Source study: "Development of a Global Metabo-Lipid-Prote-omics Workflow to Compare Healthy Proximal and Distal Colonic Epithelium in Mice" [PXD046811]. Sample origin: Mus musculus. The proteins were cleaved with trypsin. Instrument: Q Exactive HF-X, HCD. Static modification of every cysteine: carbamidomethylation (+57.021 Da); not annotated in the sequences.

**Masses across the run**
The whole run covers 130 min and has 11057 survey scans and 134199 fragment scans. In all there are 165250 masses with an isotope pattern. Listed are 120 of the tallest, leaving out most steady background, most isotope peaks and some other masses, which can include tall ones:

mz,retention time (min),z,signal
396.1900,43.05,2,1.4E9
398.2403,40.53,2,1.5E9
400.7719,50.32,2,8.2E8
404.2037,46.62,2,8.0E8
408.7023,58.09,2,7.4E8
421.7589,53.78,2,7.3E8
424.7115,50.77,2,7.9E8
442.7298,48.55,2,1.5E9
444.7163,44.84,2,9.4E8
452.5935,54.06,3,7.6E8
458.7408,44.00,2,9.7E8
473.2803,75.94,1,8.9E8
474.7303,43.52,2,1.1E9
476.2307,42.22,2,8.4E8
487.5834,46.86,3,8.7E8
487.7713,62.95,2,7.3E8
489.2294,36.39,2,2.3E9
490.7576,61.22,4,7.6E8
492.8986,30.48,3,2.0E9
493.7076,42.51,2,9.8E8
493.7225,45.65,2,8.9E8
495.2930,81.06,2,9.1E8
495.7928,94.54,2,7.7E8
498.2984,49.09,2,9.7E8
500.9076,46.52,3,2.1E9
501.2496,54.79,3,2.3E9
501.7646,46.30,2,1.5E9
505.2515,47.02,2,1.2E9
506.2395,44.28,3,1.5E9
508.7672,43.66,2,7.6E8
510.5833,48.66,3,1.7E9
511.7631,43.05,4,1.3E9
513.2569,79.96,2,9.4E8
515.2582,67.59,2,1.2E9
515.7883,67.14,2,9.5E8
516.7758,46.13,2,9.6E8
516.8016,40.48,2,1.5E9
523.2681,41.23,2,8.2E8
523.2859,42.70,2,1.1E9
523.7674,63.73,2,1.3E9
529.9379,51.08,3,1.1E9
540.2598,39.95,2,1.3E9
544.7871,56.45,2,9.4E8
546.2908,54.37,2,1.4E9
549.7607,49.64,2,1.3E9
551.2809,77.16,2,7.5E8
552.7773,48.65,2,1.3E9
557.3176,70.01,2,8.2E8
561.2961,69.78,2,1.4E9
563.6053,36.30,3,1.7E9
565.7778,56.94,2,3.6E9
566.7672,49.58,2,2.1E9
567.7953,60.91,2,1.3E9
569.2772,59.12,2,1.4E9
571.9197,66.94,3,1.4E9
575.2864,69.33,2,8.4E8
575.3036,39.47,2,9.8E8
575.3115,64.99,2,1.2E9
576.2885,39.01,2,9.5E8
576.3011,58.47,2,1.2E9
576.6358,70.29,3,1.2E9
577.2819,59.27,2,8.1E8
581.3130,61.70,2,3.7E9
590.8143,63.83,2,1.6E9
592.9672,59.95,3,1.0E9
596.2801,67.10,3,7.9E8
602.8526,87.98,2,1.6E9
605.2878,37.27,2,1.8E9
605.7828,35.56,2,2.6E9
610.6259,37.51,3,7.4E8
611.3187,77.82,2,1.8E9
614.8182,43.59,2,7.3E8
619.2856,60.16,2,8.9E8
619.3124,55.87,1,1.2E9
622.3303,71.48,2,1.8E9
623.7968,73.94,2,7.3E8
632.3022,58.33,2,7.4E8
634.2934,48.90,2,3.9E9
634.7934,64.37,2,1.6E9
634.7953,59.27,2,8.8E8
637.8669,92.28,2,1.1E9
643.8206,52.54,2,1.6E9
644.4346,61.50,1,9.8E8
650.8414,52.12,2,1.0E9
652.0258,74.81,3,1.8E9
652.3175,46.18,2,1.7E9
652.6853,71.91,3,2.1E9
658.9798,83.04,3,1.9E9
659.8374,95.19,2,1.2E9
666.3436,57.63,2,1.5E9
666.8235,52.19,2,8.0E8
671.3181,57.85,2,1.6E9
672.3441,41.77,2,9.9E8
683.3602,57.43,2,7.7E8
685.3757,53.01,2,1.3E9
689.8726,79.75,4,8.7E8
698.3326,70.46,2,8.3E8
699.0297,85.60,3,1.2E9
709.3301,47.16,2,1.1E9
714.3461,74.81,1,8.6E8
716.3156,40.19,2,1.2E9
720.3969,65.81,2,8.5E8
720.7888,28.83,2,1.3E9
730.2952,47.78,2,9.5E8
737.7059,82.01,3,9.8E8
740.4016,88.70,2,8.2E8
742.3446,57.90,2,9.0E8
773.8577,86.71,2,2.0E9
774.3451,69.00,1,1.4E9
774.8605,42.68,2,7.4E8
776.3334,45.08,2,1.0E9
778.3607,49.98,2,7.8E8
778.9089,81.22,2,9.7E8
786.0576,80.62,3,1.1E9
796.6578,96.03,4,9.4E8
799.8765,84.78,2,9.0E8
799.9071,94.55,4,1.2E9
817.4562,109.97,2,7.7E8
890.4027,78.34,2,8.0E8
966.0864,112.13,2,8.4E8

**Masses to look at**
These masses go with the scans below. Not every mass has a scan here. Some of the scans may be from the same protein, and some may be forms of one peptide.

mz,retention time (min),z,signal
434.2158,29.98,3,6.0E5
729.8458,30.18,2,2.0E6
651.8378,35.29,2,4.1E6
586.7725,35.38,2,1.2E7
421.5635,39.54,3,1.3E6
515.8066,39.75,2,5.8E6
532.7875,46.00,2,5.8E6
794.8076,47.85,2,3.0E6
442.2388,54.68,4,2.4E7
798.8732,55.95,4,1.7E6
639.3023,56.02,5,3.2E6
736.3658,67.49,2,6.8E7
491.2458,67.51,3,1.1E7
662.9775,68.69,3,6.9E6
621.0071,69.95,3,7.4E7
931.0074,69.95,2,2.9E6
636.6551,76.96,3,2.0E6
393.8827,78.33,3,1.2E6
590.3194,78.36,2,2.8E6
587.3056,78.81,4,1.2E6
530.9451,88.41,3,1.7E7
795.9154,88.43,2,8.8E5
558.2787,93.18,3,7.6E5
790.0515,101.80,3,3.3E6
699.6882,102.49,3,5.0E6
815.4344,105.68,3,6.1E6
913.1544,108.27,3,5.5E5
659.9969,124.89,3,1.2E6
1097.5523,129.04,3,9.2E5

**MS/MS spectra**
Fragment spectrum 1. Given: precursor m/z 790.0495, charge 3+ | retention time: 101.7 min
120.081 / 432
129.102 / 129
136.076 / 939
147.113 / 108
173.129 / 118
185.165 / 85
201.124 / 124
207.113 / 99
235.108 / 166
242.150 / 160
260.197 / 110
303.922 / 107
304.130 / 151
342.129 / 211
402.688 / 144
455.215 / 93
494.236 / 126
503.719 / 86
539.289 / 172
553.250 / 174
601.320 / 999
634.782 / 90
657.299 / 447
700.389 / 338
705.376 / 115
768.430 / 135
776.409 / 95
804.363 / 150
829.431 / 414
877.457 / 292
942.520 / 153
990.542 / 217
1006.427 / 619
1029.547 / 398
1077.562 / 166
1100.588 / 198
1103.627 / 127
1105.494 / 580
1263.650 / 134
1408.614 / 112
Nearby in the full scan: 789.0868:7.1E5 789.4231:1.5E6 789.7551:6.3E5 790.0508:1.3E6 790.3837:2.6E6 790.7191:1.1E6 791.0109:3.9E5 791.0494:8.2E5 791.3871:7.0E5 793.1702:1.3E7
Fragment matches: 147.113 y1 +K | 260.197 y2 +I | 601.320 y5 +PED | 700.389 y6 +V | 829.431 y7 +E | 942.520 y8 +L | 1029.547 y9 +S | 1100.588 y10 +A | 1263.650 y11 +Y | 494.236 b5 | 657.299 b6 +Y | 804.363 b7 +F | 402.688 b7^2 | 1006.427 b9 +SD | 503.719 b9^2 | 1105.494 b10 +V | 553.250 b10^2 | 634.782 b11^2 +Y | 129.102 y1-H2O | 1408.614 b13-H2O | 173.129 internal SL-CO | 201.124 internal SL | 342.129 internal PED | 455.215 internal EVPE | 120.081 immonium F | 136.076 immonium Y
Match: HGGELYFSDVYASLEVPEDIK (confidence 99%)
From: Arsenite methyltransferase (As3mt, Q91WU5)
Probably mixed in: YAIQLITAASLVCR (2+), giving 235.108 b2 | 705.376 y6 | 776.409 y7 | 877.457 y8 | 990.542 y9 | 1103.627 y10

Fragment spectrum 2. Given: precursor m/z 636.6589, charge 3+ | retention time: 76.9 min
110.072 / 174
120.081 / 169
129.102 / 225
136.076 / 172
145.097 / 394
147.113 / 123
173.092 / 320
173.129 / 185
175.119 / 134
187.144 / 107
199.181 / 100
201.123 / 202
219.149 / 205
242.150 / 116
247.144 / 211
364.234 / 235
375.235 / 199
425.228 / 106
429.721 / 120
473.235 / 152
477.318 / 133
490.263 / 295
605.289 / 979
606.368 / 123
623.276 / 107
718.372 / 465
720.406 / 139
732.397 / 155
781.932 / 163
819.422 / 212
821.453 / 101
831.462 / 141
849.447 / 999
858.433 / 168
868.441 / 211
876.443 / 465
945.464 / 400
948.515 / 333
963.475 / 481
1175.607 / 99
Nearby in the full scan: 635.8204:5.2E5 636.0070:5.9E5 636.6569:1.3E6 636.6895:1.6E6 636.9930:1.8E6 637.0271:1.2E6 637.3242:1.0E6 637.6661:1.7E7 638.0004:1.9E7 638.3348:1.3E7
Fragment matches: 147.113 y1 +K | 868.441 y16^2 | 173.092 b2 +TA | 129.102 y1-H2O | 145.097 a2 | 110.072 immonium H | 120.081 immonium F
Match: TAAGTLFVHLCSESSTVK (confidence 60%)
From: ATP synthase mitochondrial F1 complex assembly factor 2 (Atpaf2, Q91YY4), if the peptide is right

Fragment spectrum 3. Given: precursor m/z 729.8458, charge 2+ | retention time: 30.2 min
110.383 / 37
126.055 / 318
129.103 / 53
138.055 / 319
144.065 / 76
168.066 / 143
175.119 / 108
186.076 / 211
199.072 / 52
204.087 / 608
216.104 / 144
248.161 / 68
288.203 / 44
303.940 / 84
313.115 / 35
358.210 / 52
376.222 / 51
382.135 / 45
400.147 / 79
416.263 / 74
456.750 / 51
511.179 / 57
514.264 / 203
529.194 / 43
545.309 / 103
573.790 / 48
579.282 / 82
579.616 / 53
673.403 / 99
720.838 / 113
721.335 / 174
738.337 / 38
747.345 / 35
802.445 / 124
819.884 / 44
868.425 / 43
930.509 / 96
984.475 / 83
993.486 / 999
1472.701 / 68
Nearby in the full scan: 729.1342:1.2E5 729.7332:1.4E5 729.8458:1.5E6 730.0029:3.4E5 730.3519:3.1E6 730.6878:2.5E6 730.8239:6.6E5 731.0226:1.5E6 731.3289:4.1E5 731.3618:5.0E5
Fragment matches: 175.119 y1 +R | 288.203 y2 +L | 416.263 y3 +Q | 545.309 y4 +E | 673.403 y5 +K | 802.445 y6 +E | 930.509 y7 +Q | 573.790 y9^2 +SE | 199.072 b2 +[-17.0265]-QS | 313.115 b3 +N | 400.147 b4 +S | 529.194 b5 +E | 456.750 y7-H2O^2 | 382.135 b4-H2O | 511.179 b5-H2O | 720.838 precursor-H2O^2 | 721.335 precursor-NH3^2
Match: [-17.0265]-QSNSEQEKEQLR (confidence 99%)
From: Inter-alpha-trypsin inhibitor heavy chain H5 (Itih5, Q8BJD1)

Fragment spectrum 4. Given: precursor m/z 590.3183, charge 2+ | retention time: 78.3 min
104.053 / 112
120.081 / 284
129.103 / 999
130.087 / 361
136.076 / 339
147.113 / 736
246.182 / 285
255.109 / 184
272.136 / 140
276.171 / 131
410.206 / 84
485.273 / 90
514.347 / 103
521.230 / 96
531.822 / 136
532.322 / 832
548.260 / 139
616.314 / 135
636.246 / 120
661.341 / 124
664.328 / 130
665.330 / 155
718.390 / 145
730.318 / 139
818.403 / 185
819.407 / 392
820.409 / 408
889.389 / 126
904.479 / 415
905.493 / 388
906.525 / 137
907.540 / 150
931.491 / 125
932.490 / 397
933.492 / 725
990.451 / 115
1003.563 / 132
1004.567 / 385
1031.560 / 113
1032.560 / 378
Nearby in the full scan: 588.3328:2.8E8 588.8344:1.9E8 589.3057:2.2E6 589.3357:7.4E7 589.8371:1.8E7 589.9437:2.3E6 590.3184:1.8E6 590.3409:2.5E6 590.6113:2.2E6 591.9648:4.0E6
Fragment matches: 147.113 y1 +K | 718.390 y6 | 1032.560 y8 +KW | 276.171 b2 +FK | 129.103 y1-H2O | 130.087 y1-NH3 | 120.081 immonium F
Match: FKWWGLQSK (confidence 99%)
From: Phosphatidylinositol transfer protein beta isoform (Pitpnb, P53811)

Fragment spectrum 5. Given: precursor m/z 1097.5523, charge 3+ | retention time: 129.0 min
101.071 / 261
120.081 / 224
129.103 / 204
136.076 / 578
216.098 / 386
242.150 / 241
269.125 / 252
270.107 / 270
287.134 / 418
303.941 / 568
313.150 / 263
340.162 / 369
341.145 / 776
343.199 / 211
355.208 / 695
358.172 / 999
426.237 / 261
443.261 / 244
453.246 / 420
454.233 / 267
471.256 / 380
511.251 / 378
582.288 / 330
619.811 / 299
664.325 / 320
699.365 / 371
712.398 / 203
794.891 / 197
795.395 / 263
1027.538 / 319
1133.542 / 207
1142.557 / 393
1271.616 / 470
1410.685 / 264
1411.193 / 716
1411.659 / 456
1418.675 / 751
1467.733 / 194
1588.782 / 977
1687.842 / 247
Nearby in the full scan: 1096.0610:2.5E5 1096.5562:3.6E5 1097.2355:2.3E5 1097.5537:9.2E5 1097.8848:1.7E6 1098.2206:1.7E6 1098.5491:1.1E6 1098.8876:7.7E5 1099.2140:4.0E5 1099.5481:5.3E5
Fragment matches: 355.208 y3 +HAK | 699.365 y6 +CAI | 1027.538 y9 +TNL | 1142.557 y10 +D | 1271.616 y11 +E | 1418.675 y12 +F | 1588.782 y14 +GL | 794.891 y14^2 | 1687.842 y15 +V | 1410.685 y26^2 | 216.098 b2 +QS | 287.134 b3 +A | 358.172 b4 +A | 471.256 b5 +I | 712.398 b8 +GAL | 129.103 y1-H2O | 269.125 b3-H2O | 270.107 b3-NH3 | 340.162 b4-H2O | 341.145 b4-NH3 | 453.246 b5-H2O | 454.233 b5-NH3 | 511.251 b6-NH3 | 582.288 b7-NH3 | 101.071 a1 | 443.261 a5 | 242.150 internal LQ | 343.199 internal SAAI | 120.081 immonium F | 136.076 immonium Y | 795.395 y14^2 13C | 1411.193 y26^2 13C
Match: QSAAIGALQEASEAYLVGLFEDTNLCAIHAK (confidence 90%)
From: Histone H3.3 (H3-3a, P84244) (or a close relative)

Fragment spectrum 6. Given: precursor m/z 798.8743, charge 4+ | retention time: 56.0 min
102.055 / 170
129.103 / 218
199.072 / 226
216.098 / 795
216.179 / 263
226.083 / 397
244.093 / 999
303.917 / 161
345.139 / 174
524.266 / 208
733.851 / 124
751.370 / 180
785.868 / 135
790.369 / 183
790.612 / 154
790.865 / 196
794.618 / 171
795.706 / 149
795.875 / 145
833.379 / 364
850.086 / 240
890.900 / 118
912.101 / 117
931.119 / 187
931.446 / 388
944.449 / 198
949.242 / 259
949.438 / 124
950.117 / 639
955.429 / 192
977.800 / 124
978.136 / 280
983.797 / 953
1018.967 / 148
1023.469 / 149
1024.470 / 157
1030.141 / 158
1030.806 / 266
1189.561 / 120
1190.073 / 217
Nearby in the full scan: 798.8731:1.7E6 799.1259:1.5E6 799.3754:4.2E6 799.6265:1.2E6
Fragment matches: 524.266 y9^2 | 833.379 y14^2 | 1018.967 y17^2 +KNE | 1189.561 y20^2 +EVL | 850.086 y22^3 +GI | 912.101 y24^3 +GE | 931.119 y25^3 +G | 950.117 y26^3 +G | 983.797 y27^3 +T | 244.093 b2 +NE | 345.139 b3 +T | 129.103 y1-H2O | 226.083 b2-H2O | 216.098 a2 | 794.618 precursor-NH3^4 | 102.055 immonium E | 931.446 y25^3 13C
Match: NETGGGEGIEVLKNEPYENDGEKGQYTHK (confidence 90%)
From: Phosphatidylinositol transfer protein beta isoform (Pitpnb, P53811)

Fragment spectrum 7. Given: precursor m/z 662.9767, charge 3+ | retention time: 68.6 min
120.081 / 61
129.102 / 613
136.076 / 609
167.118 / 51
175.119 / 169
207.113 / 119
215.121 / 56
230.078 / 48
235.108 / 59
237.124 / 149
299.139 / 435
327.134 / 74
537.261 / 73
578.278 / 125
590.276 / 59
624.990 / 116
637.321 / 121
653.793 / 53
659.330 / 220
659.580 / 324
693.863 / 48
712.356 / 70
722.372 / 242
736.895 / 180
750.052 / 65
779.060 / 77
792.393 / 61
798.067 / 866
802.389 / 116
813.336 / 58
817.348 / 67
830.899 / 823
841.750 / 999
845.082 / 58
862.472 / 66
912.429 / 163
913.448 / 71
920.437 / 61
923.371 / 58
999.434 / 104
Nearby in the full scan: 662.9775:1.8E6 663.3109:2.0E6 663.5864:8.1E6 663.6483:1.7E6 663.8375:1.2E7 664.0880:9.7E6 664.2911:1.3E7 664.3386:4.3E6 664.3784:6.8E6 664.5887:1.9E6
Fragment matches: 175.119 y1 +R | 537.261 y8^2 | 637.321 y10^2 +TV | 693.863 y11^2 +L | 722.372 y12^2 +G | 802.389 y13^2 +C | 830.899 y14^2 +G | 912.429 y15^2 +Y | 327.134 b2 +YY | 578.278 y9-NH3^2 | 299.139 a2 | 136.076 immonium Y
Match: YYGCGLTVPERLENCR (confidence 99%)
From: Arsenite methyltransferase (As3mt, Q91WU5)

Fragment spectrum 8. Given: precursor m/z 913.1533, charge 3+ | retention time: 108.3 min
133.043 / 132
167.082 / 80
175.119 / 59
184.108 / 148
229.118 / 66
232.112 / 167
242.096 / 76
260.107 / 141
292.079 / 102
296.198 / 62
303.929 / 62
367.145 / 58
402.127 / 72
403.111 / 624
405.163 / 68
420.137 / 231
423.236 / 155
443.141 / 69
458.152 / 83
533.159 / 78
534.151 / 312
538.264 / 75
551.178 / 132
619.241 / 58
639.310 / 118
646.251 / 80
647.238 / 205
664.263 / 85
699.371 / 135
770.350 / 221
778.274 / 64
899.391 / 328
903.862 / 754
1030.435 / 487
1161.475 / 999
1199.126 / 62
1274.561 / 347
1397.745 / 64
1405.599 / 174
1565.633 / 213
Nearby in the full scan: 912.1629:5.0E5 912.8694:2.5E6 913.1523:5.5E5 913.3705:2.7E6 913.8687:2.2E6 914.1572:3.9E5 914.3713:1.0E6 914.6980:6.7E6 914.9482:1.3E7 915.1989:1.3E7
Fragment matches: 229.118 b2 +EV | 133.043 immonium C(cam)
Match: EVITSDELLTHLGNCLLSIKPQEK (confidence 60%)
From: Ubiquitin carboxyl-terminal hydrolase MINDY-1 (Mindy1, Q76LS9), if the peptide is right
Probably mixed in: QMCMIMMEMTDFTR (2+), giving 175.119 y1 | 260.107 b2 | 420.137 b3 | 423.236 y3 | 538.264 y4 | 551.178 b4 | 639.310 y5 | 664.263 b5 | 770.350 y6 | 899.391 y7 | 1030.435 y8 | 1161.475 y9 | 1274.561 y10 | 1405.599 y11 | 1565.633 y12

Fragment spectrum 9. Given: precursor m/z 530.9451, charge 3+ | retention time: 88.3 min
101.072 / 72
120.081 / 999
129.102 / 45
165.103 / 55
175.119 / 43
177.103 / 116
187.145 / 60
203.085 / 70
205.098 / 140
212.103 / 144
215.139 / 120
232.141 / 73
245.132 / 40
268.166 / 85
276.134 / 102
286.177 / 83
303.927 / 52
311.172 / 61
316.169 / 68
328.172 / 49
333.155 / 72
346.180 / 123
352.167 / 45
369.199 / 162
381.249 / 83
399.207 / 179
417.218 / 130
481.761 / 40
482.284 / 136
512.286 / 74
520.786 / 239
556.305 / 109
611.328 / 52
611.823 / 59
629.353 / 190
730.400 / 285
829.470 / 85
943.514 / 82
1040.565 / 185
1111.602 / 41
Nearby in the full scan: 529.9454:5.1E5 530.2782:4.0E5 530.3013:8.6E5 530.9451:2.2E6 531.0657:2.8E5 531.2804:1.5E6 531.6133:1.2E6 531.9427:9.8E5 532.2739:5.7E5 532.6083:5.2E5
Fragment matches: 175.119 y1 +R | 232.141 y2 +G | 369.199 y3 +H | 482.284 y4 +L | 629.353 y5 +F | 730.400 y6 +T | 829.470 y7 +V | 943.514 y8 +N | 1040.565 y9 +P | 520.786 y9^2 | 1111.602 y10 +A | 556.305 y10^2 | 205.098 b2 +FG | 352.167 b3 +F | 611.328 y11-H2O^2 | 611.823 y11-NH3^2 | 177.103 a2 | 212.103 internal PN | 276.134 internal FQ | 311.172 internal PNV | 333.155 internal GFQ | 101.072 immonium Q | 120.081 immonium F
Match: FGFQAPNVTFLHGR (confidence 99%)
From: Arsenite methyltransferase (As3mt, Q91WU5)

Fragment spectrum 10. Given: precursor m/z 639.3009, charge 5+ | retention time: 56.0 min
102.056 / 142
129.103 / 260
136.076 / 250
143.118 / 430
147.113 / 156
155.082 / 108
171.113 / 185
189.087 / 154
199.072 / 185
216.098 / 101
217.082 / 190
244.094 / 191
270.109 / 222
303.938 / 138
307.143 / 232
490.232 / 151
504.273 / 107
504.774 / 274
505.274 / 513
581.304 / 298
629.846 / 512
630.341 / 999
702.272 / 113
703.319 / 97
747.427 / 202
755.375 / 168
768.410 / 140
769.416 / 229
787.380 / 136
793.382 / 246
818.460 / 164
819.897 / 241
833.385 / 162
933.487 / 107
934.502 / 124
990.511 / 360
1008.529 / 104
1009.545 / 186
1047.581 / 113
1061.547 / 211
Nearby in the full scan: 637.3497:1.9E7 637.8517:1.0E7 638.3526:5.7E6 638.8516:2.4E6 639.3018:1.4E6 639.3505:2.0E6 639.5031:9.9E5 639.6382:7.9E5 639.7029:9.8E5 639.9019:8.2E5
Fragment matches: 147.113 y1 +K | 990.511 y8 | 703.319 y12^2 | 833.385 y14^2 +PY | 793.382 y20^3 | 244.094 b2 +NE | 702.272 b8 | 129.103 y1-H2O | 216.098 a2 | 102.056 immonium E | 136.076 immonium Y
Match: NETGGGEGIEVLKNEPYENDGEKGQYTHK (confidence 90%)
From: Phosphatidylinositol transfer protein beta isoform (Pitpnb, P53811)

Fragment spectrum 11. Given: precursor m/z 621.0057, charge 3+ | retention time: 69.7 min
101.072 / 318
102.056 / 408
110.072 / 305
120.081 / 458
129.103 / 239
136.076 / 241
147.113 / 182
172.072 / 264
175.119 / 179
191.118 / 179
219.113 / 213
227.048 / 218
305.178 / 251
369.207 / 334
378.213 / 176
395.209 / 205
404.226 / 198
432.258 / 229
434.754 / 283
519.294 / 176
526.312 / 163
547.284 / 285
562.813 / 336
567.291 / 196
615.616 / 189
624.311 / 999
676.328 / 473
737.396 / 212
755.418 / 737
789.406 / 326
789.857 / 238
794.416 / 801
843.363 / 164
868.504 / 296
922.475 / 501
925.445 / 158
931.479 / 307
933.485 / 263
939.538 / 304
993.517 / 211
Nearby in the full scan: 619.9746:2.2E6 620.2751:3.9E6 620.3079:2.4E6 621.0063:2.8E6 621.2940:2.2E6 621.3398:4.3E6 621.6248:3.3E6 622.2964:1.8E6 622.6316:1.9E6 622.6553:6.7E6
Fragment matches: 175.119 y1 +R | 404.226 y4 +TGA | 567.291 y5 +Y | 624.311 y6 +G | 737.396 y7 +L | 794.416 y8 +G | 922.475 y9 +Q | 993.517 y10 +A | 526.312 b5 | 755.418 b7 +TQ | 378.213 b7^2 | 868.504 b8 +L | 434.754 b8^2 | 939.538 b9 +A | 562.813 b11^2 +QG | 305.178 b6-H2O^2 | 101.072 immonium Q | 136.076 immonium Y
Match: RGLQATQLAQGLGYTGAR (confidence 99%)
From: Thiosulfate sulfurtransferase (rhodanese)-like domain containing 1 (Tstd1, E9PY03)

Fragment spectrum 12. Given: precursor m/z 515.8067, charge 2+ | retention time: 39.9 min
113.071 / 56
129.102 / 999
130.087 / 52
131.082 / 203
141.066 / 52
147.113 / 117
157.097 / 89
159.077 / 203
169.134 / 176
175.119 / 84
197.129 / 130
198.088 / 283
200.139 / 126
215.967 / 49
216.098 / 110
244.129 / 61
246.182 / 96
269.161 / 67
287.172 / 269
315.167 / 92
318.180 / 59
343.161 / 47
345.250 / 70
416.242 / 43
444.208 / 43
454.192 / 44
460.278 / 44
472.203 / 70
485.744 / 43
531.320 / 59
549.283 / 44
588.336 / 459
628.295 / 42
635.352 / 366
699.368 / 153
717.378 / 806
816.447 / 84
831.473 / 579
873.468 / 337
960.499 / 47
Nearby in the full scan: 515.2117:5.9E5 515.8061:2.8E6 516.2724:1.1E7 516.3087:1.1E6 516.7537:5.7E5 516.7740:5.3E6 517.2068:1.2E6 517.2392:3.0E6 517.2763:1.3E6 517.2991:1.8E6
Fragment matches: 175.119 y1 +R | 635.352 y5 | 318.180 y5^2 | 831.473 y7 +PV | 416.242 y7^2 | 200.139 b2 +AK
Match: AKPVPSYIR (confidence 90%)
From: Arsenite methyltransferase (As3mt, Q91WU5)
Probably mixed in: ASGVEGADVVK (2+), giving 147.113 y1 | 159.077 b2 | 216.098 b3 | 246.182 y2 | 315.167 b4 | 345.250 y3 | 444.208 b5 | 460.278 y4 | 588.336 y6 | 717.378 y7 | 816.447 y8 | 873.468 y9 | 960.499 y10

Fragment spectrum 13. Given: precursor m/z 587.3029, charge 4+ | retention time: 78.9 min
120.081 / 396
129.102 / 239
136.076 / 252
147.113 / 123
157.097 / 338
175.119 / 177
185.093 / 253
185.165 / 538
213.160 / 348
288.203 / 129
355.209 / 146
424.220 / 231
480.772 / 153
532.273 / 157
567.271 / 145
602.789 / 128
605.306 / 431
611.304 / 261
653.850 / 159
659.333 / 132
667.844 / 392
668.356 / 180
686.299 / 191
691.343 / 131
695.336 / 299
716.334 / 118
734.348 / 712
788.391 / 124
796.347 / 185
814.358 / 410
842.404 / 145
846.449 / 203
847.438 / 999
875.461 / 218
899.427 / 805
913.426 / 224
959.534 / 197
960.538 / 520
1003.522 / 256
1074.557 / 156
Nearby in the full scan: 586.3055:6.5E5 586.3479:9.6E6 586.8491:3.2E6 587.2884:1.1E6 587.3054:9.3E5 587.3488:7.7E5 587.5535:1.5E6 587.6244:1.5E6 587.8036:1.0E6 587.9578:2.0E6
Fragment matches: 175.119 y1 +R | 288.203 y2 +I | 532.273 y4 +DE | 695.336 y5 +Y | 842.404 y6 +F | 899.427 y7 +G | 611.304 b11^2 | 667.844 b12^2 +L | 653.850 y11-H2O^2 | 120.081 b2-NH3^2 | 602.789 b11-NH3^2 | 659.333 b12-NH3^2 | 136.076 immonium Y
Match: RVHEEDKAGAQLIGFYDEIR (confidence 90%)
From: Inter-alpha-trypsin inhibitor heavy chain H5 (Itih5, Q8BJD1)
Probably mixed in: SPSAEDVAGVLESYHAK (3+), giving 147.113 y1 | 185.093 b2 | 355.209 y3 | 605.306 y5 | 686.299 b7 | 734.348 y6 | 814.358 b9 | 913.426 b10 | 1003.522 y9 | 1074.557 y10

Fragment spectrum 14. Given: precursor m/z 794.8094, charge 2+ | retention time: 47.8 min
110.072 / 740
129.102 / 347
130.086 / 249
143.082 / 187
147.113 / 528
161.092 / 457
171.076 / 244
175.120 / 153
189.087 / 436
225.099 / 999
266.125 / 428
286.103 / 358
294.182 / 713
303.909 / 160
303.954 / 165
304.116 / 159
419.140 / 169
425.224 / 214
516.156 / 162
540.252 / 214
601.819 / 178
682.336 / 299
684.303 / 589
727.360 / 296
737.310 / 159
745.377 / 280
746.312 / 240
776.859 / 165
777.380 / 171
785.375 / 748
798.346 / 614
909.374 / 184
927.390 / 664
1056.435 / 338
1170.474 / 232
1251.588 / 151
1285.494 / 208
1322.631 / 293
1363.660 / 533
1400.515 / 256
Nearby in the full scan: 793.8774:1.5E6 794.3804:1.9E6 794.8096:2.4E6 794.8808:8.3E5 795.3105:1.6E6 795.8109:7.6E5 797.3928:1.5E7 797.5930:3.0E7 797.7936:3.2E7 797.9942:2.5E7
Fragment matches: 147.113 y1 +K | 294.182 y2 +F | 425.224 y3 +M | 540.252 y4 +D | 684.303 y6 +GS | 798.346 y7 +N | 927.390 y8 +E | 1056.435 y9 +E | 1170.474 y10 +N | 1285.494 y11 +D | 1400.515 y12 +D | 189.087 b2 +TS | 304.116 b3 +D | 419.140 b4 +D | 129.102 y1-H2O | 130.086 y1-NH3 | 909.374 y8-H2O | 171.076 b2-H2O | 286.103 b3-H2O | 516.156 b5-NH3 | 161.092 a2
Match: TSDDNEENGSDMFK (confidence 99%)
From: Inter-alpha-trypsin inhibitor heavy chain H5 (Itih5, Q8BJD1)

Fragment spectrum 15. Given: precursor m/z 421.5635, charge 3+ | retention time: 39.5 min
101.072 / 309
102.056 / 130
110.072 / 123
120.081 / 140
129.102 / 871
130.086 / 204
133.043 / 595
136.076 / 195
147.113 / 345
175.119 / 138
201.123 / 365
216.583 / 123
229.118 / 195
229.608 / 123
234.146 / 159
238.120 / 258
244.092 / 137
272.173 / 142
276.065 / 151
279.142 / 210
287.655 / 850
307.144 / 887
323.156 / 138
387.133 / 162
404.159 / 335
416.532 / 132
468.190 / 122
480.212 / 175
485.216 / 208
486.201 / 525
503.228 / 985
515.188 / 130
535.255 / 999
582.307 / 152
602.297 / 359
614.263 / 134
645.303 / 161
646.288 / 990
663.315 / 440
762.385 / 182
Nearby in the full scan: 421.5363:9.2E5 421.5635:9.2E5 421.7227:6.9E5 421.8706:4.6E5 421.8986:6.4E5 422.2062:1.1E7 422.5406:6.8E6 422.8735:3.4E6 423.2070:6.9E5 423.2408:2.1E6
Fragment matches: 147.113 y1 +K | 582.307 y9^2 | 229.118 b2 +VE | 129.102 y1-H2O | 130.086 y1-NH3 | 201.123 a2 | 101.072 immonium Q | 102.056 immonium E | 120.081 immonium F
Match: VENFIQKQEK (confidence 90%)
From: Phosphatidylinositol transfer protein beta isoform (Pitpnb, P53811)

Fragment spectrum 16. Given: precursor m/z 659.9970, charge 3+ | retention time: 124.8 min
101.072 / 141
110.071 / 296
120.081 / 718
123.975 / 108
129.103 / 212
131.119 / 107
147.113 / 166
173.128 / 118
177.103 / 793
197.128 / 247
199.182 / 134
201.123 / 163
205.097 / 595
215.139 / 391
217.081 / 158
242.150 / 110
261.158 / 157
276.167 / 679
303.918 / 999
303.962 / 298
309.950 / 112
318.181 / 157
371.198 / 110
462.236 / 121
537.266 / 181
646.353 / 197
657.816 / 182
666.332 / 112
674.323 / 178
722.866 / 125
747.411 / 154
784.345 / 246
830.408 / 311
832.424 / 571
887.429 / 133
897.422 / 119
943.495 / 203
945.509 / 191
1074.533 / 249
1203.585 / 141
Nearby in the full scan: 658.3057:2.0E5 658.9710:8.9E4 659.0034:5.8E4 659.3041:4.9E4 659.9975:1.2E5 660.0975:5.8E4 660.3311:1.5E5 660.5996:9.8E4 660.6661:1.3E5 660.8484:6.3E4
Fragment matches: 147.113 y1 +K | 261.158 y2 +N | 537.266 y4 +FE | 674.323 y5 +H | 830.408 y7 +GV | 943.495 y8 +L | 1074.533 y9 +M | 1203.585 y10 +E | 666.332 y11^2 +Q | 722.866 y12^2 +L | 887.429 y15^2 +LSE | 205.097 b2 +GF | 318.181 b3 +L | 129.103 y1-H2O | 657.816 y11-NH3^2 | 177.103 a2 | 173.128 internal LS-CO | 201.123 internal LS | 217.081 internal SE | 242.150 internal LQ | 101.072 immonium Q | 110.071 immonium H | 120.081 immonium F
Match: GFLSELQEMLGVHFENK (confidence 99%)
From: NIF3-like protein 1 (Nif3l1, Q9EQ80)

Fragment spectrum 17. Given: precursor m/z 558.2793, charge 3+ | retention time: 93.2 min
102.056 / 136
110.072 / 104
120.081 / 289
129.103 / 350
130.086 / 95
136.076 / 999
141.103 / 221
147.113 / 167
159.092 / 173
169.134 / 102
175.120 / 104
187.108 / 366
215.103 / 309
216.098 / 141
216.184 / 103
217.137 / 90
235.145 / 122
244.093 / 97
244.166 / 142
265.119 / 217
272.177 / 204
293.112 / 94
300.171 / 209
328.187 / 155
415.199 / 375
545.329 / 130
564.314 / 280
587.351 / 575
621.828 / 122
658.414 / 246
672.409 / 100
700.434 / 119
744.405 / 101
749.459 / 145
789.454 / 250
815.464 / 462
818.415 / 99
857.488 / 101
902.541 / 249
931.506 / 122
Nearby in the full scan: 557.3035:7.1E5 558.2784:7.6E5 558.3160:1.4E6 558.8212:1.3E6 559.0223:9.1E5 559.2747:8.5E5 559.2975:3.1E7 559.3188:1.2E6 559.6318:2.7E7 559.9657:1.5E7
Fragment matches: 175.120 y1 +R | 818.415 y6 | 931.506 y7 +I | 564.314 y9^2 +PV | 621.828 y10^2 +D | 244.093 b2 +NE | 216.098 a2 | 102.056 immonium E | 159.092 immonium W
Match: NEWDPVIEWAEKR at M+1 (confidence 85%)
From: ATP synthase mitochondrial F1 complex assembly factor 2 (Atpaf2, Q91YY4)

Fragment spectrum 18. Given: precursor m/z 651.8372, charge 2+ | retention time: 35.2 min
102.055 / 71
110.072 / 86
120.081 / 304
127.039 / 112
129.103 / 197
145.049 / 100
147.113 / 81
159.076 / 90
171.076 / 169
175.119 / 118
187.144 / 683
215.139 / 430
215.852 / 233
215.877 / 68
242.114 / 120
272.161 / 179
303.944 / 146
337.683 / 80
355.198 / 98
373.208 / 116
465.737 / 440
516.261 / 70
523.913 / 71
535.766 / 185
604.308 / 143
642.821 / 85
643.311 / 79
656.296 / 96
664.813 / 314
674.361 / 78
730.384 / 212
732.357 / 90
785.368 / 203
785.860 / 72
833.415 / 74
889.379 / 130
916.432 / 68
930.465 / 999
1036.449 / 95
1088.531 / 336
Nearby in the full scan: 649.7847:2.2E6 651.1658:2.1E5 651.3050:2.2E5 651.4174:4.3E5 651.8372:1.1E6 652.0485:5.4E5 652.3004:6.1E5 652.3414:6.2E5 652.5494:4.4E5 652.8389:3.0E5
Fragment matches: 175.119 y1 +R | 604.308 y6 | 732.357 y7 +Q | 833.415 y8 +T | 465.737 y9^2 +P | 516.261 y10^2 +T | 1088.531 y11 +G | 215.139 b2 +TL | 272.161 b3 +G | 373.208 b4 +T | 930.465 b10 | 535.766 y11-H2O^2 | 355.198 b4-H2O | 187.144 a2 | 159.076 internal GT
Match: TLGTPTQSGSTPR (confidence 99%)
From: Nucleoporin NUP35 (Nup35, Q8R4R6)

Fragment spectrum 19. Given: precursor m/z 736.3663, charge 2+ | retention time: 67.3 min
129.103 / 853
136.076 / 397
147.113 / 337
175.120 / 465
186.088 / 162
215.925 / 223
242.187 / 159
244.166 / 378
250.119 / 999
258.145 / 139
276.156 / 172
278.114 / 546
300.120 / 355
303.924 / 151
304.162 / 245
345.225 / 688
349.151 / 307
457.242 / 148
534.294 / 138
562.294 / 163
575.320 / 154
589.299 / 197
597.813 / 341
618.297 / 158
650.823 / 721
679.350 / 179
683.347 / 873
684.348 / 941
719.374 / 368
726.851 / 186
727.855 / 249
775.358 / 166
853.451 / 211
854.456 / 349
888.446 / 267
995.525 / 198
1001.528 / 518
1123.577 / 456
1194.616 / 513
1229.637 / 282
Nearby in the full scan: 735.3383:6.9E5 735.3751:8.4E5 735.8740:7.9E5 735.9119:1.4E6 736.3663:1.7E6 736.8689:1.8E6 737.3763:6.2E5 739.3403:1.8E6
Fragment matches: 147.113 y1 +K | 276.156 y2 +E | 575.320 y4 +WL | 995.525 y7 +YKE | 1123.577 y9 +GA | 562.294 y9^2 | 1194.616 y10 +A | 597.813 y10^2 | 679.350 y11^2 +Y | 278.114 b2 +NY | 349.151 b3 +A | 129.103 y1-H2O | 258.145 y2-H2O | 589.299 y10-NH3^2 | 250.119 a2 | 727.855 precursor-NH3^2 | 136.076 immonium Y
Match: NYAGAYKEWLEK (confidence 99%)
From: Thiosulfate sulfurtransferase (rhodanese)-like domain containing 1 (Tstd1, E9PY03)
Probably mixed in: LKEVLLQVEDER (2+), giving 175.120 y1 | 242.187 b2 | 304.162 y2 | 775.358 y6 | 888.446 y7 | 1001.528 y8 | 1229.637 y10

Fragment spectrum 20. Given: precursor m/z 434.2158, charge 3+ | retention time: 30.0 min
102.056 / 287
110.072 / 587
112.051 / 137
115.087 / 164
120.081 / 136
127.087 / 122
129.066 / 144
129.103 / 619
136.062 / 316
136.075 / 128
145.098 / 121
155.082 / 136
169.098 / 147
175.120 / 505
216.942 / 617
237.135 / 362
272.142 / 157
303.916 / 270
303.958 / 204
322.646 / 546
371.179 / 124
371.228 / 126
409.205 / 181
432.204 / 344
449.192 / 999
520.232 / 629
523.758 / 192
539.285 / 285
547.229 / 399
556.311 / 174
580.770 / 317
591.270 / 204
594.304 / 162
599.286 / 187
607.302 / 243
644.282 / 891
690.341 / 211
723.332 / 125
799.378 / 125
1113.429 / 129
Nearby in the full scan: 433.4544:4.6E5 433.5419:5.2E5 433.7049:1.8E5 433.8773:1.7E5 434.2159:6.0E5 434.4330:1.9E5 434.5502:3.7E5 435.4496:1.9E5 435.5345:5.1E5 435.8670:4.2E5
Fragment matches: 175.120 y1 +R | 432.204 y3 +CP | 547.229 y4 +D | 644.282 y5 +P | 322.646 y5^2 | 371.228 b3 +KEL | 556.311 b5 +AN | 539.285 b5-NH3 | 102.056 immonium E
Match: KELANTPDCPR (confidence 99%)
From: Phosphatidylinositol transfer protein beta isoform (Pitpnb, P53811)
Probably mixed in: VHPAMATAAGGCR (3+), giving 237.135 b2 | 449.192 y4 | 520.232 y5 | 591.270 y6 | 607.302 b6

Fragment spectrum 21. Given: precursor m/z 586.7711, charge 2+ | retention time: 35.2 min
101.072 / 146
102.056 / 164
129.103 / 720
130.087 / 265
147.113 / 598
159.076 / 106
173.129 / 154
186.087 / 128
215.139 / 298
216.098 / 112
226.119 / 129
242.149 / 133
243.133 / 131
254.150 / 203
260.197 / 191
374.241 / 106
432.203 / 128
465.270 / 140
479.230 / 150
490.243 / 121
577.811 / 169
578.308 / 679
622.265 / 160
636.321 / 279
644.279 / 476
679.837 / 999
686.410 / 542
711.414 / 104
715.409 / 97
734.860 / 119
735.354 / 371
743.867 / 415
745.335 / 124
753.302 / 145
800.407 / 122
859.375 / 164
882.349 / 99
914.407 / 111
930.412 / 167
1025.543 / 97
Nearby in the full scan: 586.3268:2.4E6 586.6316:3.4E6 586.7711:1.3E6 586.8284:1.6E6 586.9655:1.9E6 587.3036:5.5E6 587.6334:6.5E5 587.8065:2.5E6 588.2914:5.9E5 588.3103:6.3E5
Compared with scan 20, this peptide measures about 128.10 Da lighter. The peaks in common include that scan's y3 and y5. Shifted by that mass: scan 20's b3 to 243.133 (b2 here).
Fragment matches: 432.203 y3 +CPR | 644.279 y5 +PD | 745.335 y6 +T | 859.375 y7 +N | 930.412 y8 +A | 243.133 b2 +EL | 102.056 a1 | 215.139 a2
Match: ELANTPDCPR (confidence 99%)
From: Phosphatidylinositol transfer protein beta isoform (Pitpnb, P53811)

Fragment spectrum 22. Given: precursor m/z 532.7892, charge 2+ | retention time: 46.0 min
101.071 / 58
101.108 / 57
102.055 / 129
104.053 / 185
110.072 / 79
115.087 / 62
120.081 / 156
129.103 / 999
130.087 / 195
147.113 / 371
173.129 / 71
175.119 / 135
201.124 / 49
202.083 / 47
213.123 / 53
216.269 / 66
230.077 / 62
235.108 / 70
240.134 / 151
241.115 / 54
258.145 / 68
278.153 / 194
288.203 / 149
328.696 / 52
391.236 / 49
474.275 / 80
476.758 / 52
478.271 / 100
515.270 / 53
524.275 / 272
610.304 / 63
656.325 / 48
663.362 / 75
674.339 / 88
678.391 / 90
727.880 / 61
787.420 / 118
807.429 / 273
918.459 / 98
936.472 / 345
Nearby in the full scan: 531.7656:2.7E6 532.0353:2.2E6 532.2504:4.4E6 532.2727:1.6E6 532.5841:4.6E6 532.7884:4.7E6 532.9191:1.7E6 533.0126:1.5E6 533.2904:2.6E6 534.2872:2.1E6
Fragment matches: 147.113 y1 +K | 278.153 y2 +M | 391.236 y3 +L | 478.271 y4 +S | 678.391 y6 +SI | 807.429 y7 +E | 936.472 y8 +E | 258.145 b2 +KE | 674.339 b6 | 787.420 b7 +L | 918.459 b8 +M | 129.103 y1-H2O | 130.087 y1-NH3 | 240.134 b2-H2O | 241.115 b2-NH3 | 656.325 b6-H2O | 101.108 a1 | 524.275 precursor-NH3^2 | 173.129 internal SI-CO | 201.124 internal SI | 102.055 immonium E | 104.053 immonium M
Match: KEESISLMK (confidence 99%)
From: Structural maintenance of chromosomes protein 3 (Smc3, Q9CW03)

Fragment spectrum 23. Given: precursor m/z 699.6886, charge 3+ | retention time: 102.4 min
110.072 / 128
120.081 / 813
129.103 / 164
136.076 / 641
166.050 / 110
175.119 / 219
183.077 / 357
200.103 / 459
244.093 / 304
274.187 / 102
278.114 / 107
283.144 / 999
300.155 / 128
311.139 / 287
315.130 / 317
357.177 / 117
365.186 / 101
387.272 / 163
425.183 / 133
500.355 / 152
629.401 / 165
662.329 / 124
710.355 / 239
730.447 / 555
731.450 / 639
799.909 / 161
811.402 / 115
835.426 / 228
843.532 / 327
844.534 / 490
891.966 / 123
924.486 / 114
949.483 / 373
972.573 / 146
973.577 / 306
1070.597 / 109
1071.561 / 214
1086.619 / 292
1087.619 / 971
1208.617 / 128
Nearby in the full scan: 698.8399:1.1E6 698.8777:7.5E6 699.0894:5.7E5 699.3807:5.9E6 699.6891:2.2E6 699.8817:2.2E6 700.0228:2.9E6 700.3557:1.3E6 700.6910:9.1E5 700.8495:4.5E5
Fragment matches: 365.186 y3 +SMK | 710.355 y6 +PFT | 811.402 y7 +T | 924.486 y8 +L | 1071.561 y9 +F | 1208.617 y10 +H | 799.909 y13^2 +LNY | 835.426 y14^2 +A | 891.966 y15^2 +L | 949.483 y16^2 +D | 200.103 b2 +AQ | 315.130 b3 +D | 129.103 y1-H2O | 183.077 b2-NH3 | 300.155 internal DLA | 357.177 internal QDL | 110.072 immonium H | 120.081 immonium F | 136.076 immonium Y
Match: AQDLALNYHFLTPFTSMK (confidence 99%)
From: Inter-alpha-trypsin inhibitor heavy chain H5 (Itih5, Q8BJD1)

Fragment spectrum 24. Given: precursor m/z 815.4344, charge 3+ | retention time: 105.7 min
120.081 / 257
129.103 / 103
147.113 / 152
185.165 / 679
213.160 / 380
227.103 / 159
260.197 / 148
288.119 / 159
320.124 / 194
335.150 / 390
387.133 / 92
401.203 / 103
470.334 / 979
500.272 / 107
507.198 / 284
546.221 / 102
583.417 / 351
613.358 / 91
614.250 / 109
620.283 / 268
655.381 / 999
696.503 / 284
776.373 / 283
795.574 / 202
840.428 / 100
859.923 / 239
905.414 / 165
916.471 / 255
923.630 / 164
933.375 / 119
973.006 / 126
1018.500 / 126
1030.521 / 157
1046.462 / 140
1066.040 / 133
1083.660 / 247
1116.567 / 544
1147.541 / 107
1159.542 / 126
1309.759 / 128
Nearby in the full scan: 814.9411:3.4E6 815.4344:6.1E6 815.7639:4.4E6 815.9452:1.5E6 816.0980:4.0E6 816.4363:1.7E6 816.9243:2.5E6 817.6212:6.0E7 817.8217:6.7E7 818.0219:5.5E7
Fragment matches: 335.150 y2 +CR | 507.198 y4 +GD | 620.283 y5 +L | 776.373 y7 +GV | 905.414 y8 +E | 1018.500 y9 +L | 1147.541 y10 +E | 859.923 y15^2 | 916.471 y16^2 +I | 973.006 y17^2 +I | 1030.521 y18^2 +D | 1066.040 y19^2 +A | 1116.567 y20^2 +T | 213.160 b2 +LV | 500.272 b5 +TAD | 613.358 b6 +I | 185.165 a2 | 288.119 internal TAD | 401.203 internal TADI
Match: LVTADIITVENKELEGVLGDCR (confidence 90%)
From: Arsenite methyltransferase (As3mt, Q91WU5)
Probably mixed in: FGDPECQVILPLLK (2+), giving 147.113 y1 | 260.197 y2 | 320.124 b3 | 470.334 y4 | 546.221 b5 | 583.417 y5 | 696.503 y6 | 795.574 y7 | 923.630 y8 | 933.375 b8 | 1046.462 b9 | 1083.660 y9 | 1159.542 b10 | 1309.759 y11

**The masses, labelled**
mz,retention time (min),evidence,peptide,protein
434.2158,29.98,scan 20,KELANTPDCPR,Pitpnb
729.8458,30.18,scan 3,[-17.0265]-QSNSEQEKEQLR,Itih5
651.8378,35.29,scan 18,TLGTPTQSGSTPR,Nup35
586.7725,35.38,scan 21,ELANTPDCPR,Pitpnb
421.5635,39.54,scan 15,VENFIQKQEK,Pitpnb
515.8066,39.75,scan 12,AKPVPSYIR,As3mt
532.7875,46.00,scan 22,KEESISLMK,Smc3
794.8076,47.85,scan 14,TSDDNEENGSDMFK,Itih5
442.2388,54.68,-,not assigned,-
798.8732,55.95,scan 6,NETGGGEGIEVLKNEPYENDGEKGQYTHK,Pitpnb
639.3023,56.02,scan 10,NETGGGEGIEVLKNEPYENDGEKGQYTHK,Pitpnb
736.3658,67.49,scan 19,NYAGAYKEWLEK,Tstd1
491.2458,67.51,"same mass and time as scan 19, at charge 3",NYAGAYKEWLEK,Tstd1
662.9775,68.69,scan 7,YYGCGLTVPERLENCR,As3mt
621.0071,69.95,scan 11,RGLQATQLAQGLGYTGAR,Tstd1
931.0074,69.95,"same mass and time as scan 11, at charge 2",RGLQATQLAQGLGYTGAR,Tstd1
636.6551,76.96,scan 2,TAAGTLFVHLCSESSTVK (uncertain),"Atpaf2, if the peptide is right"
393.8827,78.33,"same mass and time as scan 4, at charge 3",FKWWGLQSK,Pitpnb
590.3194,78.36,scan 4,FKWWGLQSK,Pitpnb
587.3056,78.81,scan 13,RVHEEDKAGAQLIGFYDEIR,Itih5
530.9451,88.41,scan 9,FGFQAPNVTFLHGR,As3mt
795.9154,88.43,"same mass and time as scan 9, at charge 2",FGFQAPNVTFLHGR,As3mt
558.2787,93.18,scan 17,NEWDPVIEWAEKR at M+1,Atpaf2
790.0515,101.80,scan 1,HGGELYFSDVYASLEVPEDIK,As3mt
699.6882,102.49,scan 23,AQDLALNYHFLTPFTSMK,Itih5
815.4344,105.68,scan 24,LVTADIITVENKELEGVLGDCR,As3mt
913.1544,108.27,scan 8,EVITSDELLTHLGNCLLSIKPQEK (uncertain),"Mindy1, if the peptide is right"
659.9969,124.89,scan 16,GFLSELQEMLGVHFENK,Nif3l1
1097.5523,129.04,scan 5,QSAAIGALQEASEAYLVGLFEDTNLCAIHAK,H3-3a (or a close relative)

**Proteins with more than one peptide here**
- Scans 1, 7, 9, 12 and 24: 5 peptides of Arsenite methyltransferase (As3mt, Q91WU5). These scans cover residues 37-45, 59-74, 123-136, 178-198 and 231-252 of its 376 residues.
- Scans 3, 13, 14 and 23: 4 peptides of Inter-alpha-trypsin inhibitor heavy chain H5 (Itih5, Q8BJD1). These scans cover residues 129-142, 460-479, 591-602 and 605-622 of its 952 residues.
- Scans 4, 6, 10, 15, 20 and 21: 5 peptides of Phosphatidylinositol transfer protein beta isoform (Pitpnb, P53811). These scans cover residues 32-60, 179-189 and 200-218 of its 271 residues.
- Scans 11 and 19: 2 peptides of Thiosulfate sulfurtransferase (rhodanese)-like domain containing 1 (Tstd1, E9PY03). These scans cover residues 102-131 of its 133 residues.